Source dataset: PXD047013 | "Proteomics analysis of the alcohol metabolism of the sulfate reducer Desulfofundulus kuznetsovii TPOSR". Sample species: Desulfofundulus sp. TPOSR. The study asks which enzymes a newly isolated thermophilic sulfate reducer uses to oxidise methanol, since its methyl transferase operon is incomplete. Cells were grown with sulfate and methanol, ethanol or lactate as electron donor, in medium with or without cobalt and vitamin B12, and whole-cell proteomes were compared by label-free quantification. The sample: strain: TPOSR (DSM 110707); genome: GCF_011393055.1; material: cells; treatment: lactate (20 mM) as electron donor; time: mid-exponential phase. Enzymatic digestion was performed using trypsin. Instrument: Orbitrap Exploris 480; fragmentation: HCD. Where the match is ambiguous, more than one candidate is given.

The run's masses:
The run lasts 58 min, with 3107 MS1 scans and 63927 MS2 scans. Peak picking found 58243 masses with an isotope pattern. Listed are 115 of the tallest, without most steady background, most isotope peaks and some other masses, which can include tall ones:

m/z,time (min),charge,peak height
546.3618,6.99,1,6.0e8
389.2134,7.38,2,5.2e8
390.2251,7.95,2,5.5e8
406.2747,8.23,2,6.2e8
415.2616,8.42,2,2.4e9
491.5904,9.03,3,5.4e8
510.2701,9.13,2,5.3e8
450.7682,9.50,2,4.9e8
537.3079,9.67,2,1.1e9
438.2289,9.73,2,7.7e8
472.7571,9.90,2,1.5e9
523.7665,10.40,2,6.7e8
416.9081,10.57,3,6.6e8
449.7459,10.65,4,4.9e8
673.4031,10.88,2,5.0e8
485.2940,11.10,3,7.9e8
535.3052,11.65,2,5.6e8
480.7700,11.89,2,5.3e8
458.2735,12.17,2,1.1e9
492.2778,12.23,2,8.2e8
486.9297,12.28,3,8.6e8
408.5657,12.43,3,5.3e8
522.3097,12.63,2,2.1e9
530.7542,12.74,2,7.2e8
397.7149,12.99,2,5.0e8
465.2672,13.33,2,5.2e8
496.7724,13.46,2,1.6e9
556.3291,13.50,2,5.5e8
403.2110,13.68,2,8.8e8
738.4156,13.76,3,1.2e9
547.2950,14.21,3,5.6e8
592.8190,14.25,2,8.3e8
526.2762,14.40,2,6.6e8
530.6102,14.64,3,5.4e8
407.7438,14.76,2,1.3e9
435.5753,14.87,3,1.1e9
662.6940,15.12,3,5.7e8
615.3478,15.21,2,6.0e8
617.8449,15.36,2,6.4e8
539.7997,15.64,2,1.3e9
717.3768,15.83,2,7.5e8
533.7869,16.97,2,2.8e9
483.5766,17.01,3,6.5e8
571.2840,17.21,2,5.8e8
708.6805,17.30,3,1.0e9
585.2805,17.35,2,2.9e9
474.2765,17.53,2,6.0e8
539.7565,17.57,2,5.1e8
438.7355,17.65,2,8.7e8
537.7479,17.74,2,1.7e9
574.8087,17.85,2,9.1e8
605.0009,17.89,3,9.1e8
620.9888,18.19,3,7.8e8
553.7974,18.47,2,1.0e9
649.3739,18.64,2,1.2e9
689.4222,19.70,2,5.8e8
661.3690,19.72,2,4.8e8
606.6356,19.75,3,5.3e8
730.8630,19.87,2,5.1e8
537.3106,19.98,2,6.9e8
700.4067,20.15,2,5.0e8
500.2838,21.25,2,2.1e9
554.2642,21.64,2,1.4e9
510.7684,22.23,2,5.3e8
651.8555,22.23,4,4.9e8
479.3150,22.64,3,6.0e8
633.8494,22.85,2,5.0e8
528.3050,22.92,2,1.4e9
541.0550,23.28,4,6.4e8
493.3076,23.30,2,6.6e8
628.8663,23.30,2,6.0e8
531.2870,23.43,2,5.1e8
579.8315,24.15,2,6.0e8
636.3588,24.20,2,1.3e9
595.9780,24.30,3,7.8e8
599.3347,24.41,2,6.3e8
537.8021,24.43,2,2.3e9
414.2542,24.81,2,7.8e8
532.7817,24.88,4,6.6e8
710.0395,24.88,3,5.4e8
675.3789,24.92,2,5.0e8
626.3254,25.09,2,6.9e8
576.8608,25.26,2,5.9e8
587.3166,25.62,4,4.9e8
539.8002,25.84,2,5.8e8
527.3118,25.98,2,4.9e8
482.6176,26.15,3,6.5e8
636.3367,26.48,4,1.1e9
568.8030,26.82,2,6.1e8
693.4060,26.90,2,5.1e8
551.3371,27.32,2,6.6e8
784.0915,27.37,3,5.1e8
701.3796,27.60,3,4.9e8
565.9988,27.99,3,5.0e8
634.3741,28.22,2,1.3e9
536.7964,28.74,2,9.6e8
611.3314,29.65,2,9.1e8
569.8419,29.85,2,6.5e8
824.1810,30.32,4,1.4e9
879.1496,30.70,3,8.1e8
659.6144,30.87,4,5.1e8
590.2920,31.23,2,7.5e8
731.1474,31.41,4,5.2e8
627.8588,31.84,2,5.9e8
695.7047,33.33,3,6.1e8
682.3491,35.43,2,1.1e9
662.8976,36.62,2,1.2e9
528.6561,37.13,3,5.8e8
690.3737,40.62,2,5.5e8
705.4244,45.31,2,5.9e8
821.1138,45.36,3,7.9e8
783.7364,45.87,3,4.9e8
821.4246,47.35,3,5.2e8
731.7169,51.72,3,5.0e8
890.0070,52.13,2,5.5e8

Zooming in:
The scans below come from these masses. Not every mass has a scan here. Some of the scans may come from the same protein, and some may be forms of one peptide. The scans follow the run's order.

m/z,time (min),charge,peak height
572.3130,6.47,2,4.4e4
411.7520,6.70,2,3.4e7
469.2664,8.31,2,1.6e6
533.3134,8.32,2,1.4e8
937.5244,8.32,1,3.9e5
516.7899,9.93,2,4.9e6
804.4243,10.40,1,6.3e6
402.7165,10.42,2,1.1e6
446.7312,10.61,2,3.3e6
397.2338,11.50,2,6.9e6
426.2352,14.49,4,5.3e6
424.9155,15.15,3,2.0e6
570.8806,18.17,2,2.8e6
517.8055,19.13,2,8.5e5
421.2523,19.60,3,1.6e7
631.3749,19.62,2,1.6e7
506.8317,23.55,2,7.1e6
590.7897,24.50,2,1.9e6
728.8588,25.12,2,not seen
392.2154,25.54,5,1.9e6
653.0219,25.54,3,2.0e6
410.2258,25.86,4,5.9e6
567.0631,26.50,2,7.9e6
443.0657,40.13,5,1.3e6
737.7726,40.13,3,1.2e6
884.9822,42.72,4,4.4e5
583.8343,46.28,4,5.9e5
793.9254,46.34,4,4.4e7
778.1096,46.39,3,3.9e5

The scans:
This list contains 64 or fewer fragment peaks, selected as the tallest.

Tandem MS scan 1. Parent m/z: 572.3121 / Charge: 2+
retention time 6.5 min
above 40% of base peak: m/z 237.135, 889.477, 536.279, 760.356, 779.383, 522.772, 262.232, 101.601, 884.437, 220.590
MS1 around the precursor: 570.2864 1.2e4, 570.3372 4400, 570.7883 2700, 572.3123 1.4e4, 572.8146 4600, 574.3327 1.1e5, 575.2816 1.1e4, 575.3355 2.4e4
Fragment annotation:
  237.135 b2
  522.772 y8++
  536.279 y4
  779.383 y6
  889.477 y7-H2O
Best hit: VHKKDHHSR, near certain, 99%
From: Small ribosomal subunit protein uS15 (rpsO, A0A1M6B5L7, Desulfofundulus thermosubterraneus)

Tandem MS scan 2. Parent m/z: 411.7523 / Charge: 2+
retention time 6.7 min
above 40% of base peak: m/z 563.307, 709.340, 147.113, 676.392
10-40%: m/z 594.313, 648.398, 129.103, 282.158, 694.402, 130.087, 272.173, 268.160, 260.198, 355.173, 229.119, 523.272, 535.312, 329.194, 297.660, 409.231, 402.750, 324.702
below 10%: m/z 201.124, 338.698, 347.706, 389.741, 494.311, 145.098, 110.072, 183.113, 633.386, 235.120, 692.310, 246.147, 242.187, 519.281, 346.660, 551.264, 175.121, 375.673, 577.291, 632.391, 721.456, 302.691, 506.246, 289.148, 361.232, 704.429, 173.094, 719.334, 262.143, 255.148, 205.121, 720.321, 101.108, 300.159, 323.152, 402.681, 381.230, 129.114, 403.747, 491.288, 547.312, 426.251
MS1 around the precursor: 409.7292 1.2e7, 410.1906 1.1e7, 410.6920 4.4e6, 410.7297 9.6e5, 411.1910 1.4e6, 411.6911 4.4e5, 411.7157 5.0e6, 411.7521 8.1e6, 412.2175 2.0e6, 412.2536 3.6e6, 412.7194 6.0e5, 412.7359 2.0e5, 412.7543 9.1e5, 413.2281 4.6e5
Fragment annotation:
  101.108 imm. K
  110.072 imm. H
  129.103 y1-H2O
  129.114 imm. R
  130.087 y1-NH3
  145.098 a2
  147.113 y1
  173.094 b2
  235.120 internal PH
  242.187 y2-H2O
  260.198 y2
  282.158 b5++
  329.194 b3
  338.698 b6++
  361.232 y6++
  402.750 parent-H2O++
  426.251 b4
  494.311 y4
  535.312 a5
  563.307 b5
  633.386 y5-NH3
  648.398 a6
  676.392 b6
  704.429 y6-NH3
  721.456 y6
Best hit: TARPHLK, near certain, 99%
From: Transcriptional regulator, IclR family (SAMN02745219_02379, A0A1M6INQ4, Desulfofundulus thermosubterraneus)

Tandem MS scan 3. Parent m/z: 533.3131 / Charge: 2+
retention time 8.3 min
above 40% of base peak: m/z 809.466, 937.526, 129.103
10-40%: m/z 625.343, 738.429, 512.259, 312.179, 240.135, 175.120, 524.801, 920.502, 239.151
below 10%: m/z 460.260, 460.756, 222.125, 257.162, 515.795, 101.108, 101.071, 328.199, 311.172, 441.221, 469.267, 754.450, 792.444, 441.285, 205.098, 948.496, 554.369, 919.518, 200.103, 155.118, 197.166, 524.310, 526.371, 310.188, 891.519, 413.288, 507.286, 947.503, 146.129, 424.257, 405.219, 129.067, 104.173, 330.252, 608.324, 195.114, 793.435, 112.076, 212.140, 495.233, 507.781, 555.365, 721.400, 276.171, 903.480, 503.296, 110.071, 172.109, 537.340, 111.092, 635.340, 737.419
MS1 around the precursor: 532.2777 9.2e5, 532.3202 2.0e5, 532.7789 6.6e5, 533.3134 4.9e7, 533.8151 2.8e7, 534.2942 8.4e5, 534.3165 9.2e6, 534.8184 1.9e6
Fragment annotation:
  101.071 imm. Q
  101.108 a1
  110.071 imm. H
  172.109 internal QA-CO
  175.120 y1
  200.103 internal QA
  212.140 b4-H2O++
  239.151 b2-H2O
  240.135 b2-NH3
  257.162 b2
  310.188 b3-H2O
  311.172 b3-NH3
  312.179 y2
  328.199 b3
  413.288 a4
  424.257 b4-NH3
  441.221 y3
  441.285 b4
  460.260 y8-H2O++
  460.756 y8-NH3++
  469.267 y8++
  495.233 y4-NH3
  512.259 y4
  524.310 parent-H2O++
  524.801 parent-NH3++
  526.371 a5
  537.340 b5-NH3
  554.369 b5
  608.324 y5-NH3
  625.343 y5
  721.400 y6-NH3
  737.419 b7-NH3
  738.429 y6
  754.450 b7
  792.444 y7-NH3
  809.466 y7
  919.518 y8-H2O
  920.502 y8-NH3
  937.526 y8
Best hit: KQALIAEHR, near certain, 99%
From: Small ribosomal subunit protein uS15 (rpsO, A0A1M6B5L7, Desulfofundulus thermosubterraneus)

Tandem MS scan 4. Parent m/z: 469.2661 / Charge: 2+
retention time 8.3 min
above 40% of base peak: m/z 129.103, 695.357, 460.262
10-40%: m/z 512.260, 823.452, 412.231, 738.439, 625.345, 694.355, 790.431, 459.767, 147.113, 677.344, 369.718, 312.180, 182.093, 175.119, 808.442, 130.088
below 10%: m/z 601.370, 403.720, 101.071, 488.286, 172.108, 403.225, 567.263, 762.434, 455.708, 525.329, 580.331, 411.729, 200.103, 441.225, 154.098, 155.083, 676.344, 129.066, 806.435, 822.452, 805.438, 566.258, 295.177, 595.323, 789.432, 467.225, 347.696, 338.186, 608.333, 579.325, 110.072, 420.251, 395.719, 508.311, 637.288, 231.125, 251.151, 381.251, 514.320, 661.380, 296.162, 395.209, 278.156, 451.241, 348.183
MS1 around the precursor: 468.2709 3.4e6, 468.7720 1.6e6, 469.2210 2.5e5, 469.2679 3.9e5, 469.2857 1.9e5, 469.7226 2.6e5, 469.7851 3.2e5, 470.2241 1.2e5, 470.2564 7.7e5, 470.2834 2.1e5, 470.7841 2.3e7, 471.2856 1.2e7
Compared with scan 3, the neutral mass is about 128.09 Da lighter. Shared peaks include that scan's y1, y2, y3, y4, y5 and y6. Moved by the same mass: scan 3's b3 to 200.103 (b2 here).
Fragment annotation:
  101.071 a1
  110.072 imm. H
  172.108 a2
  175.119 y1
  182.093 b2-H2O
  200.103 b2
  295.177 b3-H2O
  296.162 b3-NH3
  312.180 y2
  369.718 y6++
  441.225 y3
  460.262 parent-H2O++
  512.260 y4
  625.345 y5
  738.439 y6
Best hit: QALIAEHR, near certain, 99%
From: Small ribosomal subunit protein uS15 (rpsO, A0A1M6B5L7, Desulfofundulus thermosubterraneus)
Apparently also in the isolation window: LKDRFEK (2+, m/z 468.27): y1 147.113, y4 579.325, y5 694.355, b6 789.432, y6 822.452

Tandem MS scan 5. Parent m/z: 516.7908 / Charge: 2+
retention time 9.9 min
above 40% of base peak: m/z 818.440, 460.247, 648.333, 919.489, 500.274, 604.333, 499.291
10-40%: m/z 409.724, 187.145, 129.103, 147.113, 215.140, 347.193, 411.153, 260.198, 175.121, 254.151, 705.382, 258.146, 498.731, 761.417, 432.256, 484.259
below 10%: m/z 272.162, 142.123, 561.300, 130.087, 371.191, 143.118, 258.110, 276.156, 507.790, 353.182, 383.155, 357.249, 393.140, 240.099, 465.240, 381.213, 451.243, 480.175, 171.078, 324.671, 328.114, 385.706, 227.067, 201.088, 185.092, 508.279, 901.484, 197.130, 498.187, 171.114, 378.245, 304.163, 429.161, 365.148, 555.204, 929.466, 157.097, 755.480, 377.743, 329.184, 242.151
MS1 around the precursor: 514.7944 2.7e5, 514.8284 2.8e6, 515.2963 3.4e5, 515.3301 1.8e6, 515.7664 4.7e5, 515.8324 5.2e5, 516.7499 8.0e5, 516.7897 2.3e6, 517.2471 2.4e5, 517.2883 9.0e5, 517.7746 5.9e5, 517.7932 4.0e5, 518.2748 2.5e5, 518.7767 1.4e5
Fragment annotation:
  143.118 internal GI-CO
  171.114 internal GI
  175.121 y1
  187.145 a2
  197.130 b2-H2O
  215.140 b2
  254.151 b3-H2O
  258.146 internal EK
  272.162 b3
  304.163 y2
  324.671 y5++
  381.213 y6++
  409.724 y7++
  432.256 y3
  451.243 y8-H2O++
  460.247 y8++
  507.790 parent-H2O++
  508.279 parent-NH3++
  561.300 y4
  648.333 y5
  761.417 y6
  818.440 y7
  901.484 y8-H2O
  919.489 y8
Best hit: ITGISEKER, near certain, 99%
From: PAS domain S-box-containing protein (SAMN02745219_00425, A0A1M6BKA0, Desulfofundulus thermosubterraneus)

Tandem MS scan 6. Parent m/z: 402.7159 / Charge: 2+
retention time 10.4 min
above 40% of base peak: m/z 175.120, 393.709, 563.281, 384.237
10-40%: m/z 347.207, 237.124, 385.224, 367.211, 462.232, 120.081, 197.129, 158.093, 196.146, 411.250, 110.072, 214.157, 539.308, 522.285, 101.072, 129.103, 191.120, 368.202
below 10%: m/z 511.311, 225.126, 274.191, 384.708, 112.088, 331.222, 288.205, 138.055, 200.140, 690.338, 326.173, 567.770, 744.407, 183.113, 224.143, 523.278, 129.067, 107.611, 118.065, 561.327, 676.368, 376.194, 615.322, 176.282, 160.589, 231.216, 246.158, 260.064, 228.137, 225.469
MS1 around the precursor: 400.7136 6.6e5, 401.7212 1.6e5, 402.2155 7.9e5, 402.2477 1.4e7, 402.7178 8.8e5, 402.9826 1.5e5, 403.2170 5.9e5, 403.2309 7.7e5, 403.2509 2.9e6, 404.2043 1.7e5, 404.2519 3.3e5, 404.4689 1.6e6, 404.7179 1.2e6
Fragment annotation:
  101.072 a1
  112.088 imm. R-NH3
  158.093 y1-NH3
  175.120 y1
  214.157 a2
  224.143 b2-H2O
  225.126 b2-NH3
  246.158 y2
  326.173 b3-NH3
  347.207 y3
  393.709 parent-H2O++
  462.232 y4
  563.281 y5
  676.368 y6
Best hit: QLTDTAR, near certain, 99%
From: Small ribosomal subunit protein bS16 (rpsP, A0A1M6KU97, Desulfofundulus thermosubterraneus)

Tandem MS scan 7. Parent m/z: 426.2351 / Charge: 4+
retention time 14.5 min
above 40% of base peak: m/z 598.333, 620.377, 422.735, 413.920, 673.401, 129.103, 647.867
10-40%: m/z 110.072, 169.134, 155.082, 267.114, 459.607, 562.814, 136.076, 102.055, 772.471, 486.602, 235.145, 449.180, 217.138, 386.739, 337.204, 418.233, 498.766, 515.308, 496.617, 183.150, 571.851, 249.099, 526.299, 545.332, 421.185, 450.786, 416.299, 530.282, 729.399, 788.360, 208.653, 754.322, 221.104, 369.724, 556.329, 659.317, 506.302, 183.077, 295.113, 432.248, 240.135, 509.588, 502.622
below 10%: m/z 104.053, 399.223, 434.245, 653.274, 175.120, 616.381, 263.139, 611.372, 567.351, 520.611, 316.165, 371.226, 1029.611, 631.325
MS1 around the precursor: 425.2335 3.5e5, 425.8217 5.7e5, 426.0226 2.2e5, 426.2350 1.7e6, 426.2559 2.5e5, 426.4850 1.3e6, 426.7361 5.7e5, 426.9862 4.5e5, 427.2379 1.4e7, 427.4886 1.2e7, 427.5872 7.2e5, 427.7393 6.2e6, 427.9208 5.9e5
Fragment annotation:
  102.055 imm. E
  104.053 imm. M
  136.076 imm. Y
  175.120 y1
  217.138 a2
  369.724 y6++
  399.223 y10+++
  432.248 y11+++
  434.245 y7++
  486.602 y12+++
  498.766 y8++
  530.282 y13+++
  562.814 y9++
  598.333 y10++
  647.867 y11++
  729.399 y12++
Best hit: LMYVAKEEPNRPVR, near certain, 99%
From: Transcriptional regulator, IclR family (SAMN02745219_02379, A0A1M6INQ4, Desulfofundulus thermosubterraneus)

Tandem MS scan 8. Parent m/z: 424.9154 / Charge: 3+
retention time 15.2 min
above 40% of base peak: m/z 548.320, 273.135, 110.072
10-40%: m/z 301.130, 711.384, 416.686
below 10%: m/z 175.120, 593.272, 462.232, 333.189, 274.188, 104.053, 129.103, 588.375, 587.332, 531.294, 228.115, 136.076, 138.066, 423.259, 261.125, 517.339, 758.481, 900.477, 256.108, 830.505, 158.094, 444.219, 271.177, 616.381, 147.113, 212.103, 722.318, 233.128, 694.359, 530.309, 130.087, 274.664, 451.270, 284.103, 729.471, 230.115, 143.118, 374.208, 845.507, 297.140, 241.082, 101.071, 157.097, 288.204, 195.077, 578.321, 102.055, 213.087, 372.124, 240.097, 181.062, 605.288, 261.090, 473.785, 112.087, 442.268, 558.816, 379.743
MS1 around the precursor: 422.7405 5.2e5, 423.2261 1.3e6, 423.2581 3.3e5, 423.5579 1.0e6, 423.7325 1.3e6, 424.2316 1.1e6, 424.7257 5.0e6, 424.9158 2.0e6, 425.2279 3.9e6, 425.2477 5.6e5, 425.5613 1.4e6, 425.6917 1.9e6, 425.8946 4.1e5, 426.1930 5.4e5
Fragment annotation:
  101.071 imm. Q
  112.087 imm. R-NH3
  129.103 a2
  157.097 b2
  158.094 y1-NH3
  175.120 y1
  274.188 y2
  530.309 y9++
  558.816 y10++
  578.321 y11-H2O++
  587.332 y11++
  616.381 y5
  729.471 y6
  830.505 y7
Best hit: VGGTQTIKVDVR, very likely, 90%
From: PAS domain S-box-containing protein (SAMN02745219_00425, A0A1M6BKA0, Desulfofundulus thermosubterraneus)

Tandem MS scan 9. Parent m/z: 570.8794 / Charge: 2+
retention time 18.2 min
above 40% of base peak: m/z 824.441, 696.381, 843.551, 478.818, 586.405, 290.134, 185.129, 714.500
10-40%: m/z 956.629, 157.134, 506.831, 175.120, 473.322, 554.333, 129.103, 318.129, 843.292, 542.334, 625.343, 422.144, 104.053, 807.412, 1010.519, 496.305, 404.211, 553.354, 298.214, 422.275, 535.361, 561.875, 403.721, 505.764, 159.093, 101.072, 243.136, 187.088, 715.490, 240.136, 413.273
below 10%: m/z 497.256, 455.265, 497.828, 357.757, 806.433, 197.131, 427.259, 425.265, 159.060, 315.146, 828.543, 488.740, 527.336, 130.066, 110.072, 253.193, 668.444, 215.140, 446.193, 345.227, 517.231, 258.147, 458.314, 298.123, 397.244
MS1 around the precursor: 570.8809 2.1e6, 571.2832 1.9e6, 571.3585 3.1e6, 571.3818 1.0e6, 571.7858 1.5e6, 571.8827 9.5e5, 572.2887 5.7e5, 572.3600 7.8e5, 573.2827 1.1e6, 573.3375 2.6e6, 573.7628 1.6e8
Fragment annotation:
  129.103 y1-H2O
  157.134 a2
  185.129 b2
  298.214 b3
  357.757 y6++
  413.273 y7-H2O++
  422.275 y7++
  427.259 b4
  473.322 y4
  478.818 y8++
  497.828 b9++
  535.361 y9++
  561.875 parent-H2O++
  586.405 y5
  668.444 b6
  714.500 y6
  843.551 y7
  956.629 y8
Best hit: ALIEKLGLRK, near certain, 99%
From: Small ribosomal subunit protein uS15 (rpsO, A0A1M6B5L7, Desulfofundulus thermosubterraneus)
Apparently also in the isolation window: MWQAEAHIR (2+, m/z 571.28): y1 175.120, b2 318.129, y3 425.265, y4 496.305, y5 625.343, y6 696.381, y7 824.441, y8 1010.519

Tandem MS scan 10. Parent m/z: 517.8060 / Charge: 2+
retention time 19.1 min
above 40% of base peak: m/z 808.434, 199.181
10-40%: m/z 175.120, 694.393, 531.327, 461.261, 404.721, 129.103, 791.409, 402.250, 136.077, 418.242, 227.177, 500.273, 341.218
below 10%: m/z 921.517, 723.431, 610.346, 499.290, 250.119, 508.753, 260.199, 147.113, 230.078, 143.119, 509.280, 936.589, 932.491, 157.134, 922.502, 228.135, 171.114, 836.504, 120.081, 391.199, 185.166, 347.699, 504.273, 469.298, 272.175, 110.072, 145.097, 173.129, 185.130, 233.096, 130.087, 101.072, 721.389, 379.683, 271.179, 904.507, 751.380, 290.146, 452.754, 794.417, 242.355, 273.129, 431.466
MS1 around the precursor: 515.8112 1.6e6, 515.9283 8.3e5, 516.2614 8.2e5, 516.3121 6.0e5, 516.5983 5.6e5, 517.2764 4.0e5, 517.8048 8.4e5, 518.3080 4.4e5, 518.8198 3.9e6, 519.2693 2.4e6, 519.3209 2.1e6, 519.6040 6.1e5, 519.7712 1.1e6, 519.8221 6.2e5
Fragment annotation:
  136.077 imm. Y
  175.120 y1
  199.181 a2
  227.177 b2
  228.135 internal LN
  290.146 y2
  341.218 b3
  347.699 y5++
  391.199 internal LNY
  404.721 y6++
  418.242 y3
  452.754 y7-NH3++
  461.261 y7++
  531.327 y4
  694.393 y5
  791.409 y6-NH3
  808.434 y6
  921.517 y7
Best hit: LLNYLKDR, near certain, 99%
From: Small ribosomal subunit protein uS15 (rpsO, A0A1M6B5L7, Desulfofundulus thermosubterraneus)

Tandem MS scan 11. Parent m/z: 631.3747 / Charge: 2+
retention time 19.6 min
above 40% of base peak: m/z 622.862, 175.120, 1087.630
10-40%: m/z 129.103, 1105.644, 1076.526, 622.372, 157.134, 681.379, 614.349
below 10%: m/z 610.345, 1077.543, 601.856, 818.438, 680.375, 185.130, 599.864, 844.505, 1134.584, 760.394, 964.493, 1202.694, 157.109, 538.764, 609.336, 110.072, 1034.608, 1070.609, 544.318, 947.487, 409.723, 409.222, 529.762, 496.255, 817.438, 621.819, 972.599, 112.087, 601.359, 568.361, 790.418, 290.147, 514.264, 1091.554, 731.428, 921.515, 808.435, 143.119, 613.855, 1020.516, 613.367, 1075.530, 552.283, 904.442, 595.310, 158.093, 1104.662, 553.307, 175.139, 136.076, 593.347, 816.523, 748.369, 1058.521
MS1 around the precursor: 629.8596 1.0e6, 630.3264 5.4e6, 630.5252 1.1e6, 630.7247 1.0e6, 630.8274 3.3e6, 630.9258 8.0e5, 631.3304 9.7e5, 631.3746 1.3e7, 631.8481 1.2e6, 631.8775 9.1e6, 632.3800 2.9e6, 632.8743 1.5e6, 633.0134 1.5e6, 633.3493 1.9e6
Compared with scan 10, the neutral mass is about 227.14 Da heavier. Recurring here: scan 10's y1, y2, y6 and y7. Shifted by that mass: scan 10's b3 to 568.361 (b5 here).
Fragment annotation:
  112.087 imm. R-NH3
  136.076 imm. Y
  157.109 y1-H2O
  157.134 internal AL-CO
  158.093 y1-NH3
  175.120 y1
  185.130 internal AL
  290.147 y2
  544.318 b9++
  568.361 b5
  622.372 parent-H2O++
  622.862 parent-NH3++
  731.428 b6
  790.418 y6-H2O
  808.435 y6
  844.505 b7
  921.515 y7
  972.599 b8
  1034.608 y8
  1070.609 b9-NH3
  1087.630 b9
  1105.644 y9
Best hit: RALLNYLKDR, near certain, 99%
From: Small ribosomal subunit protein uS15 (rpsO, A0A1M6B5L7, Desulfofundulus thermosubterraneus)

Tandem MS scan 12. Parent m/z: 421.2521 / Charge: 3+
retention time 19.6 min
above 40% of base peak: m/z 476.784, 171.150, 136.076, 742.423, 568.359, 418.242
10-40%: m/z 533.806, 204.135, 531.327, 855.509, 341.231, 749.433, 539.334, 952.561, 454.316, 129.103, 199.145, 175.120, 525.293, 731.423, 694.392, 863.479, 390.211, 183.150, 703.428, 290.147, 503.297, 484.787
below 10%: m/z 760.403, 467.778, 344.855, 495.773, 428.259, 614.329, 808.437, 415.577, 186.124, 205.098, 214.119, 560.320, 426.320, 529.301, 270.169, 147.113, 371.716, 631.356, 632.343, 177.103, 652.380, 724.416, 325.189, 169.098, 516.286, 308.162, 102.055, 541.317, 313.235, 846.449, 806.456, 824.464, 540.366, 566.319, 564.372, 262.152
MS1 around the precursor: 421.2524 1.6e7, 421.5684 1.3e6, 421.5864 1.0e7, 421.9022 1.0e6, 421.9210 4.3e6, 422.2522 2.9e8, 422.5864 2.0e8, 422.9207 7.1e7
The same neutral mass as scan 11, in a different charge state and at about the same time. Recurring here: scan 11's b5, b6, y1, y2 and y6.
Fragment annotation:
  136.076 imm. Y
  175.120 y1
  290.147 y2
  313.235 a3
  341.231 b3
  415.577 parent-NH3+++
  418.242 y3
  426.320 a4
  454.316 b4
  531.327 y4
  540.366 a5
  568.359 b5
  694.392 y5
  703.428 a6
  731.423 b6
  808.437 y6
Best hit: RALLNYLKDR, near certain, 99%
From: Small ribosomal subunit protein uS15 (rpsO, A0A1M6B5L7, Desulfofundulus thermosubterraneus)

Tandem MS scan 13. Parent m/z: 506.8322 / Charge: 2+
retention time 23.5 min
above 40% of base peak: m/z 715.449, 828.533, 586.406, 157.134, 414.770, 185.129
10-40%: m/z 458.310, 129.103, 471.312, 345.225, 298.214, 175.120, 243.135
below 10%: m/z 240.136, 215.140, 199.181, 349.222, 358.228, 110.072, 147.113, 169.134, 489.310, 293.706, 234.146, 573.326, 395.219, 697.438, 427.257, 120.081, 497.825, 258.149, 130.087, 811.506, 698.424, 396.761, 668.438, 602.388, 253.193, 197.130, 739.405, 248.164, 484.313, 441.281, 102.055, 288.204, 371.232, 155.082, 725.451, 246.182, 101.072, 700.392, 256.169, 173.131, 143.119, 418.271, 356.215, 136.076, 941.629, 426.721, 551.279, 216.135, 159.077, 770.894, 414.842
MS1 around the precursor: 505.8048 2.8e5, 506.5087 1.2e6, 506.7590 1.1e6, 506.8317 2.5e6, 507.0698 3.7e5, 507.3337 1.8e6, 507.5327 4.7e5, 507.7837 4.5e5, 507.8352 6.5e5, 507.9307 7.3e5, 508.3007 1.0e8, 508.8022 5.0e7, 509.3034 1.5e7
Against scan 9, this peptide measures about 128.09 Da lighter. Recurring here: scan 9's b2, b3, b4 and b6. Moved by the same mass, divided by the ion's charge: scan 9's y4 to 345.225 (y3 here), y5 to 458.310 (y4 here), y6 to 586.406 (y5 here), y6++ to 293.706 (y5++ here), y7 to 715.449 (y6 here).
Fragment annotation:
  102.055 imm. E
  157.134 a2
  175.120 y1
  185.129 b2
  215.140 internal IE-CO
  243.135 internal IE
  288.204 y2
  293.706 y5++
  298.214 b3
  345.225 y3
  349.222 y6-H2O++
  358.228 y6++
  371.232 internal IEK
  414.770 y7++
  427.257 b4
  441.281 y4-NH3
  458.310 y4
  471.312 y8++
  484.313 internal LIEK
  497.825 parent-H2O++
  586.406 y5
  668.438 b6
  697.438 y6-H2O
  698.424 y6-NH3
  715.449 y6
  811.506 y7-NH3
  828.533 y7
Best hit: ALIEKLGLR, near certain, 99%
From: Small ribosomal subunit protein uS15 (rpsO, A0A1M6B5L7, Desulfofundulus thermosubterraneus)

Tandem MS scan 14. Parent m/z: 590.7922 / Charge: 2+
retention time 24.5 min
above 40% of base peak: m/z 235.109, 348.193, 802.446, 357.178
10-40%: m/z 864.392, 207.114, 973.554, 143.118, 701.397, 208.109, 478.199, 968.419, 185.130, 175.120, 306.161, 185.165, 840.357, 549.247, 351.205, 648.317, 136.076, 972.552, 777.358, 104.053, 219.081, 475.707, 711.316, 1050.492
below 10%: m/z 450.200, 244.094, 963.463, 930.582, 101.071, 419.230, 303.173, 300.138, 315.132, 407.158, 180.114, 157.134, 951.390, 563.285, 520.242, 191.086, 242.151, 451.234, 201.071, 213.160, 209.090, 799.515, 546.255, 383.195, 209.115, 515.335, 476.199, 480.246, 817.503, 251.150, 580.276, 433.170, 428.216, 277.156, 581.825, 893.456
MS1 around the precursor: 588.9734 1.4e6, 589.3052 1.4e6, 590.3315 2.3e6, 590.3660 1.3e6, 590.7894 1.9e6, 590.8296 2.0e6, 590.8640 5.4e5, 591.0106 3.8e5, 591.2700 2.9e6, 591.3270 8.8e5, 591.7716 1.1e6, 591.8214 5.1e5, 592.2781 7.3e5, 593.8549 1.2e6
Fragment annotation:
  101.071 imm. Q
  104.053 imm. M
  175.120 y1
  185.165 a2
  213.160 b2
  451.234 y3
  475.707 y7-H2O++
  476.199 y7-NH3++
  580.276 y4
  711.316 y5
  840.357 y6
  951.390 y7-NH3
  968.419 y7
Best hit: VLQEMEFER, very likely, 90%
From: PAS domain S-box-containing protein (SAMN02745219_00425, A0A1M6BKA0, Desulfofundulus thermosubterraneus)
Apparently also in the isolation window: MSVSEVAGDMR (2+, m/z 591.27): b2 219.081, y2 306.161, y5 549.247, y6 648.317, y7 777.358, y8 864.392, y9 963.463, y10 1050.492

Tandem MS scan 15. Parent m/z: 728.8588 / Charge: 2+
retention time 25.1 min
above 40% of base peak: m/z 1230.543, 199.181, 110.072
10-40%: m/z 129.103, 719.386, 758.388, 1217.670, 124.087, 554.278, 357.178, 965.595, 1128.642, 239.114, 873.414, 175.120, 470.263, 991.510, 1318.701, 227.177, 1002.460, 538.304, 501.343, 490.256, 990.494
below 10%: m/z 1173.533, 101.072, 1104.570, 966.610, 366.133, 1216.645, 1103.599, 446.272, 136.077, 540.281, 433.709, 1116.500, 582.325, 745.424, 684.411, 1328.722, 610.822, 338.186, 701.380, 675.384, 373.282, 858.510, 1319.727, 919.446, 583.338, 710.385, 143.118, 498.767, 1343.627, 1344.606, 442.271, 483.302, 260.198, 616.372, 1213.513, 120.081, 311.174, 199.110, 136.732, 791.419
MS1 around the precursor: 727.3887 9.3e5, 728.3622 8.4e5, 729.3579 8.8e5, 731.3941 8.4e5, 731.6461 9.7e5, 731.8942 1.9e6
Fragment annotation:
  136.077 imm. Y
  175.120 y1
  199.181 a2
  227.177 b2
  338.186 y2
  538.304 y4
  701.380 y5
  758.388 y6
  873.414 y7
  1002.460 y8
  1116.500 y9
  1173.533 y10
  1213.513 y11-NH3
  1230.543 y11
  1343.627 y12
Best hit: IIGGNEDGYSIYR, near certain, 99%
From: PAS domain S-box-containing protein (SAMN02745219_00425, A0A1M6BKA0, Desulfofundulus thermosubterraneus)

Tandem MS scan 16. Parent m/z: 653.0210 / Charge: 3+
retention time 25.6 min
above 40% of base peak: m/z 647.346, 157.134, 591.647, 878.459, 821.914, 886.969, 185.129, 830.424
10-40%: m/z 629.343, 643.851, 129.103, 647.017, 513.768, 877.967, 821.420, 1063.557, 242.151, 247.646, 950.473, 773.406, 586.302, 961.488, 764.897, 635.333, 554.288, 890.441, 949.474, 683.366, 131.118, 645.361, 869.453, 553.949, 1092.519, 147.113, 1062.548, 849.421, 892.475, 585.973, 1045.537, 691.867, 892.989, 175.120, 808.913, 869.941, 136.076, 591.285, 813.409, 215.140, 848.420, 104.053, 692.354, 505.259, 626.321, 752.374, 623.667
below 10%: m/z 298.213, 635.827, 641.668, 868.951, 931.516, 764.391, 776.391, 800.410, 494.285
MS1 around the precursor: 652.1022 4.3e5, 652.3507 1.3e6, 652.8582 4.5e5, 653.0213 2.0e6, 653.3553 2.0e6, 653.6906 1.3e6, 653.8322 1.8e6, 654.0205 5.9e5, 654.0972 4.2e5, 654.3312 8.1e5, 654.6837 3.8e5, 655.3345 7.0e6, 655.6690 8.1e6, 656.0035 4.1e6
Fragment annotation:
  136.076 imm. Y
  157.134 a2
  175.120 y1
  185.129 b2
  247.646 y3++
  298.213 b3
  494.285 y3
  505.259 y7-NH3++
  513.768 y7++
  553.949 y12+++
  554.288 y12+++ isotope
  591.647 y13+++
  626.321 y9-H2O++
  629.343 y14+++
  635.333 y9++
  647.017 parent-H2O+++
  647.346 parent-NH3+++
  683.366 y10-NH3++
  691.867 y10++
  764.391 y11-H2O++
  764.897 y11-NH3++
  773.406 y11++
  821.420 y12-H2O++
  821.914 y12-NH3++
  830.424 y12++
  877.967 y13-H2O++
  878.459 y13-NH3++
  886.969 y13++
  931.516 b8
Best hit: ALLNYLKDRNFDRYR, near certain, 99%
From: Small ribosomal subunit protein uS15 (rpsO, A0A1M6B5L7, Desulfofundulus thermosubterraneus)

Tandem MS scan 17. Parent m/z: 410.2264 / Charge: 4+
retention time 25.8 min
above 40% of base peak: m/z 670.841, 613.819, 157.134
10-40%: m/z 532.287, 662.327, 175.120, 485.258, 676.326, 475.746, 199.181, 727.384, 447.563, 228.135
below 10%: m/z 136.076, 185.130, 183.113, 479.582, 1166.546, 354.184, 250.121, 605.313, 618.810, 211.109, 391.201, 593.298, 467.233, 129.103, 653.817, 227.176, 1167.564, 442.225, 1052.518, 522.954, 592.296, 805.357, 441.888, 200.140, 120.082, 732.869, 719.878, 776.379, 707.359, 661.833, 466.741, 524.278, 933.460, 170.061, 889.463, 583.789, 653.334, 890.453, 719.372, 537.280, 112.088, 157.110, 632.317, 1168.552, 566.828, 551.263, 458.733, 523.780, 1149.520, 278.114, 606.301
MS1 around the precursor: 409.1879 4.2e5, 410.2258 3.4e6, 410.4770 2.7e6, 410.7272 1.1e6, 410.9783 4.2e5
Against scan 16, this peptide measures about 319.16 Da lighter. Recurring here: that scan's b2 and y1. Moved by the same mass, divided by the ion's charge: that scan's y7++ to 354.184 (y5++ here), y9++ to 475.746 (y7++ here), y10++ to 532.287 (y8++ here), y11++ to 613.819 (y9++ here), y12++ to 670.841 (y10++ here).
Fragment annotation:
  112.088 imm. R-NH3
  120.082 imm. F
  136.076 imm. Y
  157.110 y1-H2O
  157.134 a2
  175.120 y1
  185.130 b2
  199.181 internal LL-CO
  200.140 internal LN-CO
  227.176 internal LL
  228.135 internal LN
  250.121 internal NY-CO
  278.114 internal NY
  354.184 y5++
  391.201 internal LNY
  447.563 y10+++
  466.741 y7-H2O++
  467.233 y7-NH3++
  475.746 y7++
  485.258 y11+++
  522.954 y12+++
  523.780 y8-NH3++
  532.287 y8++
  551.263 y4
  605.313 y9-NH3++
  613.819 y9++
  661.833 y10-H2O++
  662.327 y10-NH3++
  670.841 y10++
  707.359 y5
  727.384 y11++
  805.357 y6-NH3
  933.460 y7-NH3
Best hit: ALLNYLKDRNFDR, near certain, 99%
From: Small ribosomal subunit protein uS15 (rpsO, A0A1M6B5L7, Desulfofundulus thermosubterraneus)

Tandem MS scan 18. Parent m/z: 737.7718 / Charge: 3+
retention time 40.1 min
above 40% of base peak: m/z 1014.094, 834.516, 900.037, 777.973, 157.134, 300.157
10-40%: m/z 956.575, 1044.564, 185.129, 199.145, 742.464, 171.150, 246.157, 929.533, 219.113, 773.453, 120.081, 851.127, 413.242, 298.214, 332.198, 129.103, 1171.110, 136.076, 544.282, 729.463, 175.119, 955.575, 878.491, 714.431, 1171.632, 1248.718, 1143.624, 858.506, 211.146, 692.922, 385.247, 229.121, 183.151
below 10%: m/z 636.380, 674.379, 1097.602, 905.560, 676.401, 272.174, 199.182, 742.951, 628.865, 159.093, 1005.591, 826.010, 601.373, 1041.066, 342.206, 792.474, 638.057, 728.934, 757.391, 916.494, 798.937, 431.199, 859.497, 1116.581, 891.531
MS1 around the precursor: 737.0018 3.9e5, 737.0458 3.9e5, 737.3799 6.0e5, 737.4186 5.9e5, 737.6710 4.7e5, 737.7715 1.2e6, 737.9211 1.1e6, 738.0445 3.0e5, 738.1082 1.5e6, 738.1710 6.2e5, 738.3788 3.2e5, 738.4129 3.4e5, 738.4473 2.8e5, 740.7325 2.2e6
Fragment annotation:
  157.134 a2
  175.119 y1
  185.129 b2
  229.121 internal LD
  246.157 y2
  300.157 b3
  342.206 internal LDL
  385.247 a4
  413.242 b4
  544.282 b5
  601.373 y5
  636.380 y10++
  638.057 y16+++
  676.401 y17+++
  692.922 y11++
  729.463 y6
  742.464 y12++
  777.973 y13++
  826.010 y14-NH3++
  834.516 y14++
  858.506 y7
  891.531 y15-NH3++
  900.037 y15++
  956.575 y16++
  1005.591 y17-NH3++
  1014.094 y17++
Best hit: ALDLMLAVLREKEKLLEAR, near certain, 99%
From: PAS domain S-box-containing protein (SAMN02745219_00425, A0A1M6BKA0, Desulfofundulus thermosubterraneus)

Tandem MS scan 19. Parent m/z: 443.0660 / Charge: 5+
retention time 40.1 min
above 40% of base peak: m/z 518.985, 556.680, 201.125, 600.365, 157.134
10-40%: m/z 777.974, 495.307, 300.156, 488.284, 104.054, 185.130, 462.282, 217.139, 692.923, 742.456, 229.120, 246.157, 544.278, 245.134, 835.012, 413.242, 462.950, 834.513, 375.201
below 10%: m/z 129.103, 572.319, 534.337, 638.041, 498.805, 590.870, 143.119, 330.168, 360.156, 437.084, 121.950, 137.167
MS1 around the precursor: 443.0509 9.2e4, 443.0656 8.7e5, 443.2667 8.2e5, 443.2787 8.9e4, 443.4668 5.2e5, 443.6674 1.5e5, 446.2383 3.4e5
Same neutral mass as scan 18, in a different charge state and at about the same time. Shared peaks include that scan's b3, b4, b5, y2, y11++, y12++, y13++ and y14++.
Fragment annotation:
  104.054 imm. M
  157.134 a2
  185.130 b2
  201.125 internal LD-CO
  217.139 internal LM-CO
  229.120 internal LD
  245.134 internal LM
  246.157 y2
  300.156 b3
  375.201 y3
  413.242 b4
  462.282 y11+++
  488.284 y4
  495.307 y12+++
  518.985 y13+++
  544.278 b5
  556.680 y14+++
  600.365 y15+++
  692.923 y11++
  742.456 y12++
  777.974 y13++
  834.513 y14++
  835.012 y14++ isotope
Best hit: ALDLMLAVLREKEKLLEAR, near certain, 99%
From: PAS domain S-box-containing protein (SAMN02745219_00425, A0A1M6BKA0, Desulfofundulus thermosubterraneus)

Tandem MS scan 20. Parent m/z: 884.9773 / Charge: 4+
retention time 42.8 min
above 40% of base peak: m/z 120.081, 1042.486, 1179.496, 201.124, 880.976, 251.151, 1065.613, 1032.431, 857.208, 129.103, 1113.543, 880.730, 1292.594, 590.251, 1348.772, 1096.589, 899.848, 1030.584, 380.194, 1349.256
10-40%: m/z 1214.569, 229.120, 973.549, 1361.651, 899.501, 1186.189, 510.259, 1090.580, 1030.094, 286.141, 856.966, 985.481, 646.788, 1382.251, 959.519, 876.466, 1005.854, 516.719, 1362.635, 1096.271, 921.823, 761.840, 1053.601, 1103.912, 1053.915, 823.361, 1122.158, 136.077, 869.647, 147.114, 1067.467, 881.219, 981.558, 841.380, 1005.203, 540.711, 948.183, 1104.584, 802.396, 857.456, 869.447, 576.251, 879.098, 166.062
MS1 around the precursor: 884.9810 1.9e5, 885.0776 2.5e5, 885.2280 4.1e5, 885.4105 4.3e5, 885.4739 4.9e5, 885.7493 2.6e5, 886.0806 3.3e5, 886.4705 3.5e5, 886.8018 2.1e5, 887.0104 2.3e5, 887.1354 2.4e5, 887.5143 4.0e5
Fragment annotation: -
Best hit: no reliable match

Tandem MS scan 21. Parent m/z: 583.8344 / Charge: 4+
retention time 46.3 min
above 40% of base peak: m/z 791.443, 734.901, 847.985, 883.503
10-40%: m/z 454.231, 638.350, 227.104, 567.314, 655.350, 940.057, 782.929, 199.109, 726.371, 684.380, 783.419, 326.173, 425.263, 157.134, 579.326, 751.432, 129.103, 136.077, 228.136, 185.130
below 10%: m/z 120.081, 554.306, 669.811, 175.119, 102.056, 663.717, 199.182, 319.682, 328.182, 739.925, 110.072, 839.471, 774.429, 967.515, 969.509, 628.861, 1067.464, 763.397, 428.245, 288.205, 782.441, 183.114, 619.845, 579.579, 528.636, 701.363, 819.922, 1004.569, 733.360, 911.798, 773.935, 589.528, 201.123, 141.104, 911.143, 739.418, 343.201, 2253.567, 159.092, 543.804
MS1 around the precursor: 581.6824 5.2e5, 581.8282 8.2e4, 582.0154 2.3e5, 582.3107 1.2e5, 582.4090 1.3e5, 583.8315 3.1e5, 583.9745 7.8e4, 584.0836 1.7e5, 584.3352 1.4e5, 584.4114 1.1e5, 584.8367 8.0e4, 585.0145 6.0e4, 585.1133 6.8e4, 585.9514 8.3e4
Fragment annotation:
  102.056 imm. E
  110.072 imm. H
  157.134 internal IA-CO
  175.119 y1
  183.114 internal SL-H2O
  185.130 internal IA
  199.109 a2
  201.123 internal SL
  227.104 b2
  228.136 internal VQ
  288.205 y2
  326.173 b3
  328.182 y5++
  425.263 y3
  428.245 y7++
  454.231 b4
  554.306 y4
  567.314 b5
  579.326 parent-H2O++++
  579.579 parent-NH3++++
  619.845 y10++
  638.350 b6
  655.350 y5
  684.380 y11++
  726.371 y12-NH3++
  734.901 y12++
  739.418 b13++
  739.925 b13++ isotope
  751.432 b7
  773.935 b14-H2O++
  774.429 b14-NH3++
  782.441 y13-H2O++
  782.929 b14++
  791.443 y13++
  839.471 b15++
  847.985 y14++
  883.503 y15++
  940.057 y16++
  969.509 y8
Best hit: PEVQIAILTERINSLTEHLR, near certain, 99%
From: a variant or close relative of Small ribosomal subunit protein uS15 (rpsO, A0A1M6B5L7, Desulfofundulus thermosubterraneus)

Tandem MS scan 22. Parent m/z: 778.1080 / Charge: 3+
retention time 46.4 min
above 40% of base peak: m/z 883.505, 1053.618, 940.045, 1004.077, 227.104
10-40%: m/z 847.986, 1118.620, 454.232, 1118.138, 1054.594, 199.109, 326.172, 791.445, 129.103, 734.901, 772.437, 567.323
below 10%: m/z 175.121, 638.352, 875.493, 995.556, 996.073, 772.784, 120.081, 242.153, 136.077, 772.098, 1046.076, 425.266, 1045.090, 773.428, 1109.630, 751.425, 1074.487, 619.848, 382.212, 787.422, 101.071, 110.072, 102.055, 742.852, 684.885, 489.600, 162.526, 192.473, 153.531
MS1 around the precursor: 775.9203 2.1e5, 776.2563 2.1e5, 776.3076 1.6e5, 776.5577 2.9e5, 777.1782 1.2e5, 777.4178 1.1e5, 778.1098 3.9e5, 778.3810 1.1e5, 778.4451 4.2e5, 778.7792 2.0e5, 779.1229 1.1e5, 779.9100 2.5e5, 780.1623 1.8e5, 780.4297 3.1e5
The same neutral mass as scan 21, at another charge and at about the same time. Recurring here: scan 21's y1, y3, y10++, y12++, y13++, y14++, y15++ and y16++.
Fragment annotation:
  101.071 imm. Q
  102.055 imm. E
  110.072 imm. H
  175.121 y1
  199.109 a2
  227.104 b2
  242.153 internal QI
  326.172 b3
  425.266 y3
  454.232 b4
  567.323 b5
  619.848 y10++
  638.352 b6
  734.901 y12++
  772.098 parent-H2O+++
  772.437 parent-NH3+++
  791.445 y13++
  847.986 y14++
  883.505 y15++
  940.045 y16++
  995.556 y17-NH3++
  1004.077 y17++
  1045.090 y18-NH3++
  1053.618 y18++
  1109.630 y19-NH3++
  1118.138 y19++
Best hit: PEVQIAILTERINSLTEHLR, near certain, 99%
From: a variant or close relative of Small ribosomal subunit protein uS15 (rpsO, A0A1M6B5L7, Desulfofundulus thermosubterraneus)

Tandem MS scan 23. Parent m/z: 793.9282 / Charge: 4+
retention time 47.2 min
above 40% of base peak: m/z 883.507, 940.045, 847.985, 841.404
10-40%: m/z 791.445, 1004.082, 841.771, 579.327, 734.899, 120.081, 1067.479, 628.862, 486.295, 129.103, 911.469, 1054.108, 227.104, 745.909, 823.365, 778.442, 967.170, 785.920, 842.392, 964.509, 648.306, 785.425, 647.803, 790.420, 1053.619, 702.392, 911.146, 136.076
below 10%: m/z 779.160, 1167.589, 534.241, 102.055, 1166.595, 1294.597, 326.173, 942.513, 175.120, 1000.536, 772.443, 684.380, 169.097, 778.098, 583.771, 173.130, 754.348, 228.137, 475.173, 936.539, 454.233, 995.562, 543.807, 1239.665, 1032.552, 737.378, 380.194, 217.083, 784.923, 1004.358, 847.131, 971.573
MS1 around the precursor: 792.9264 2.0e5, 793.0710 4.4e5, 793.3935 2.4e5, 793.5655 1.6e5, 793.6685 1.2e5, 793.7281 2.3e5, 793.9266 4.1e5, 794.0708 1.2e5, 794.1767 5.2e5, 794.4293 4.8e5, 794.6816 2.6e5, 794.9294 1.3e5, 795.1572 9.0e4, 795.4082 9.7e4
Fragment annotation: -
Best hit: not identified

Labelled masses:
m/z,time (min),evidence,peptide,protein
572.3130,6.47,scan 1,VHKKDHHSR,rpsO
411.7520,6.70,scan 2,TARPHLK,"Transcriptional regulator, IclR family (A0A1M6INQ4)"
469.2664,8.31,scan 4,QALIAEHR,rpsO
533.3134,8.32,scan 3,KQALIAEHR,rpsO
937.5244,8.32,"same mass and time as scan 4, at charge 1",QALIAEHR,rpsO
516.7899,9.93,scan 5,ITGISEKER,PAS domain S-box-containing protein (A0A1M6BKA0)
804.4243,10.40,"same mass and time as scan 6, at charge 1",QLTDTAR,rpsP
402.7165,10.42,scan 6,QLTDTAR,rpsP
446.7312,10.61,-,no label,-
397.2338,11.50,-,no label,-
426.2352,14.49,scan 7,LMYVAKEEPNRPVR,"Transcriptional regulator, IclR family (A0A1M6INQ4)"
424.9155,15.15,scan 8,VGGTQTIKVDVR,PAS domain S-box-containing protein (A0A1M6BKA0)
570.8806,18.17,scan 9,ALIEKLGLRK,rpsO
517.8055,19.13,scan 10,LLNYLKDR,rpsO
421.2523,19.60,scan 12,RALLNYLKDR,rpsO
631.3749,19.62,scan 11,RALLNYLKDR,rpsO
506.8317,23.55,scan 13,ALIEKLGLR,rpsO
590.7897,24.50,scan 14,VLQEMEFER,PAS domain S-box-containing protein (A0A1M6BKA0)
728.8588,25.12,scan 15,IIGGNEDGYSIYR,PAS domain S-box-containing protein (A0A1M6BKA0)
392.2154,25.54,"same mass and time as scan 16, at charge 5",ALLNYLKDRNFDRYR,rpsO
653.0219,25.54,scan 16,ALLNYLKDRNFDRYR,rpsO
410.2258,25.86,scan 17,ALLNYLKDRNFDR,rpsO
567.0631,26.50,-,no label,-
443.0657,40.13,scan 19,ALDLMLAVLREKEKLLEAR,PAS domain S-box-containing protein (A0A1M6BKA0)
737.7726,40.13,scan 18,ALDLMLAVLREKEKLLEAR,PAS domain S-box-containing protein (A0A1M6BKA0)
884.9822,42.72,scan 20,no label,-
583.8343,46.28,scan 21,PEVQIAILTERINSLTEHLR,a variant or close relative of rpsO
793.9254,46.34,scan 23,no label,-
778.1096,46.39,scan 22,PEVQIAILTERINSLTEHLR,a variant or close relative of rpsO

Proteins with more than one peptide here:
- Scans 1, 3, 4, 9, 10, 11, 12, 13, 16, 17, 21 and 22: 10 peptides of Small ribosomal subunit protein uS15 (rpsO, A0A1M6B5L7, Desulfofundulus thermosubterraneus) or of its close relatives.
- Scans 2 and 7: 2 peptides of Transcriptional regulator, IclR family (SAMN02745219_02379, A0A1M6INQ4, Desulfofundulus thermosubterraneus). These scans cover residues 93-99 and 120-133 of its 278 residues.
- Scans 5, 8, 14, 15, 18 and 19: 5 peptides of PAS domain S-box-containing protein (SAMN02745219_00425, A0A1M6BKA0, Desulfofundulus thermosubterraneus). These scans cover residues 8-20, 97-115, 151-159 and 372-392 of its 568 residues.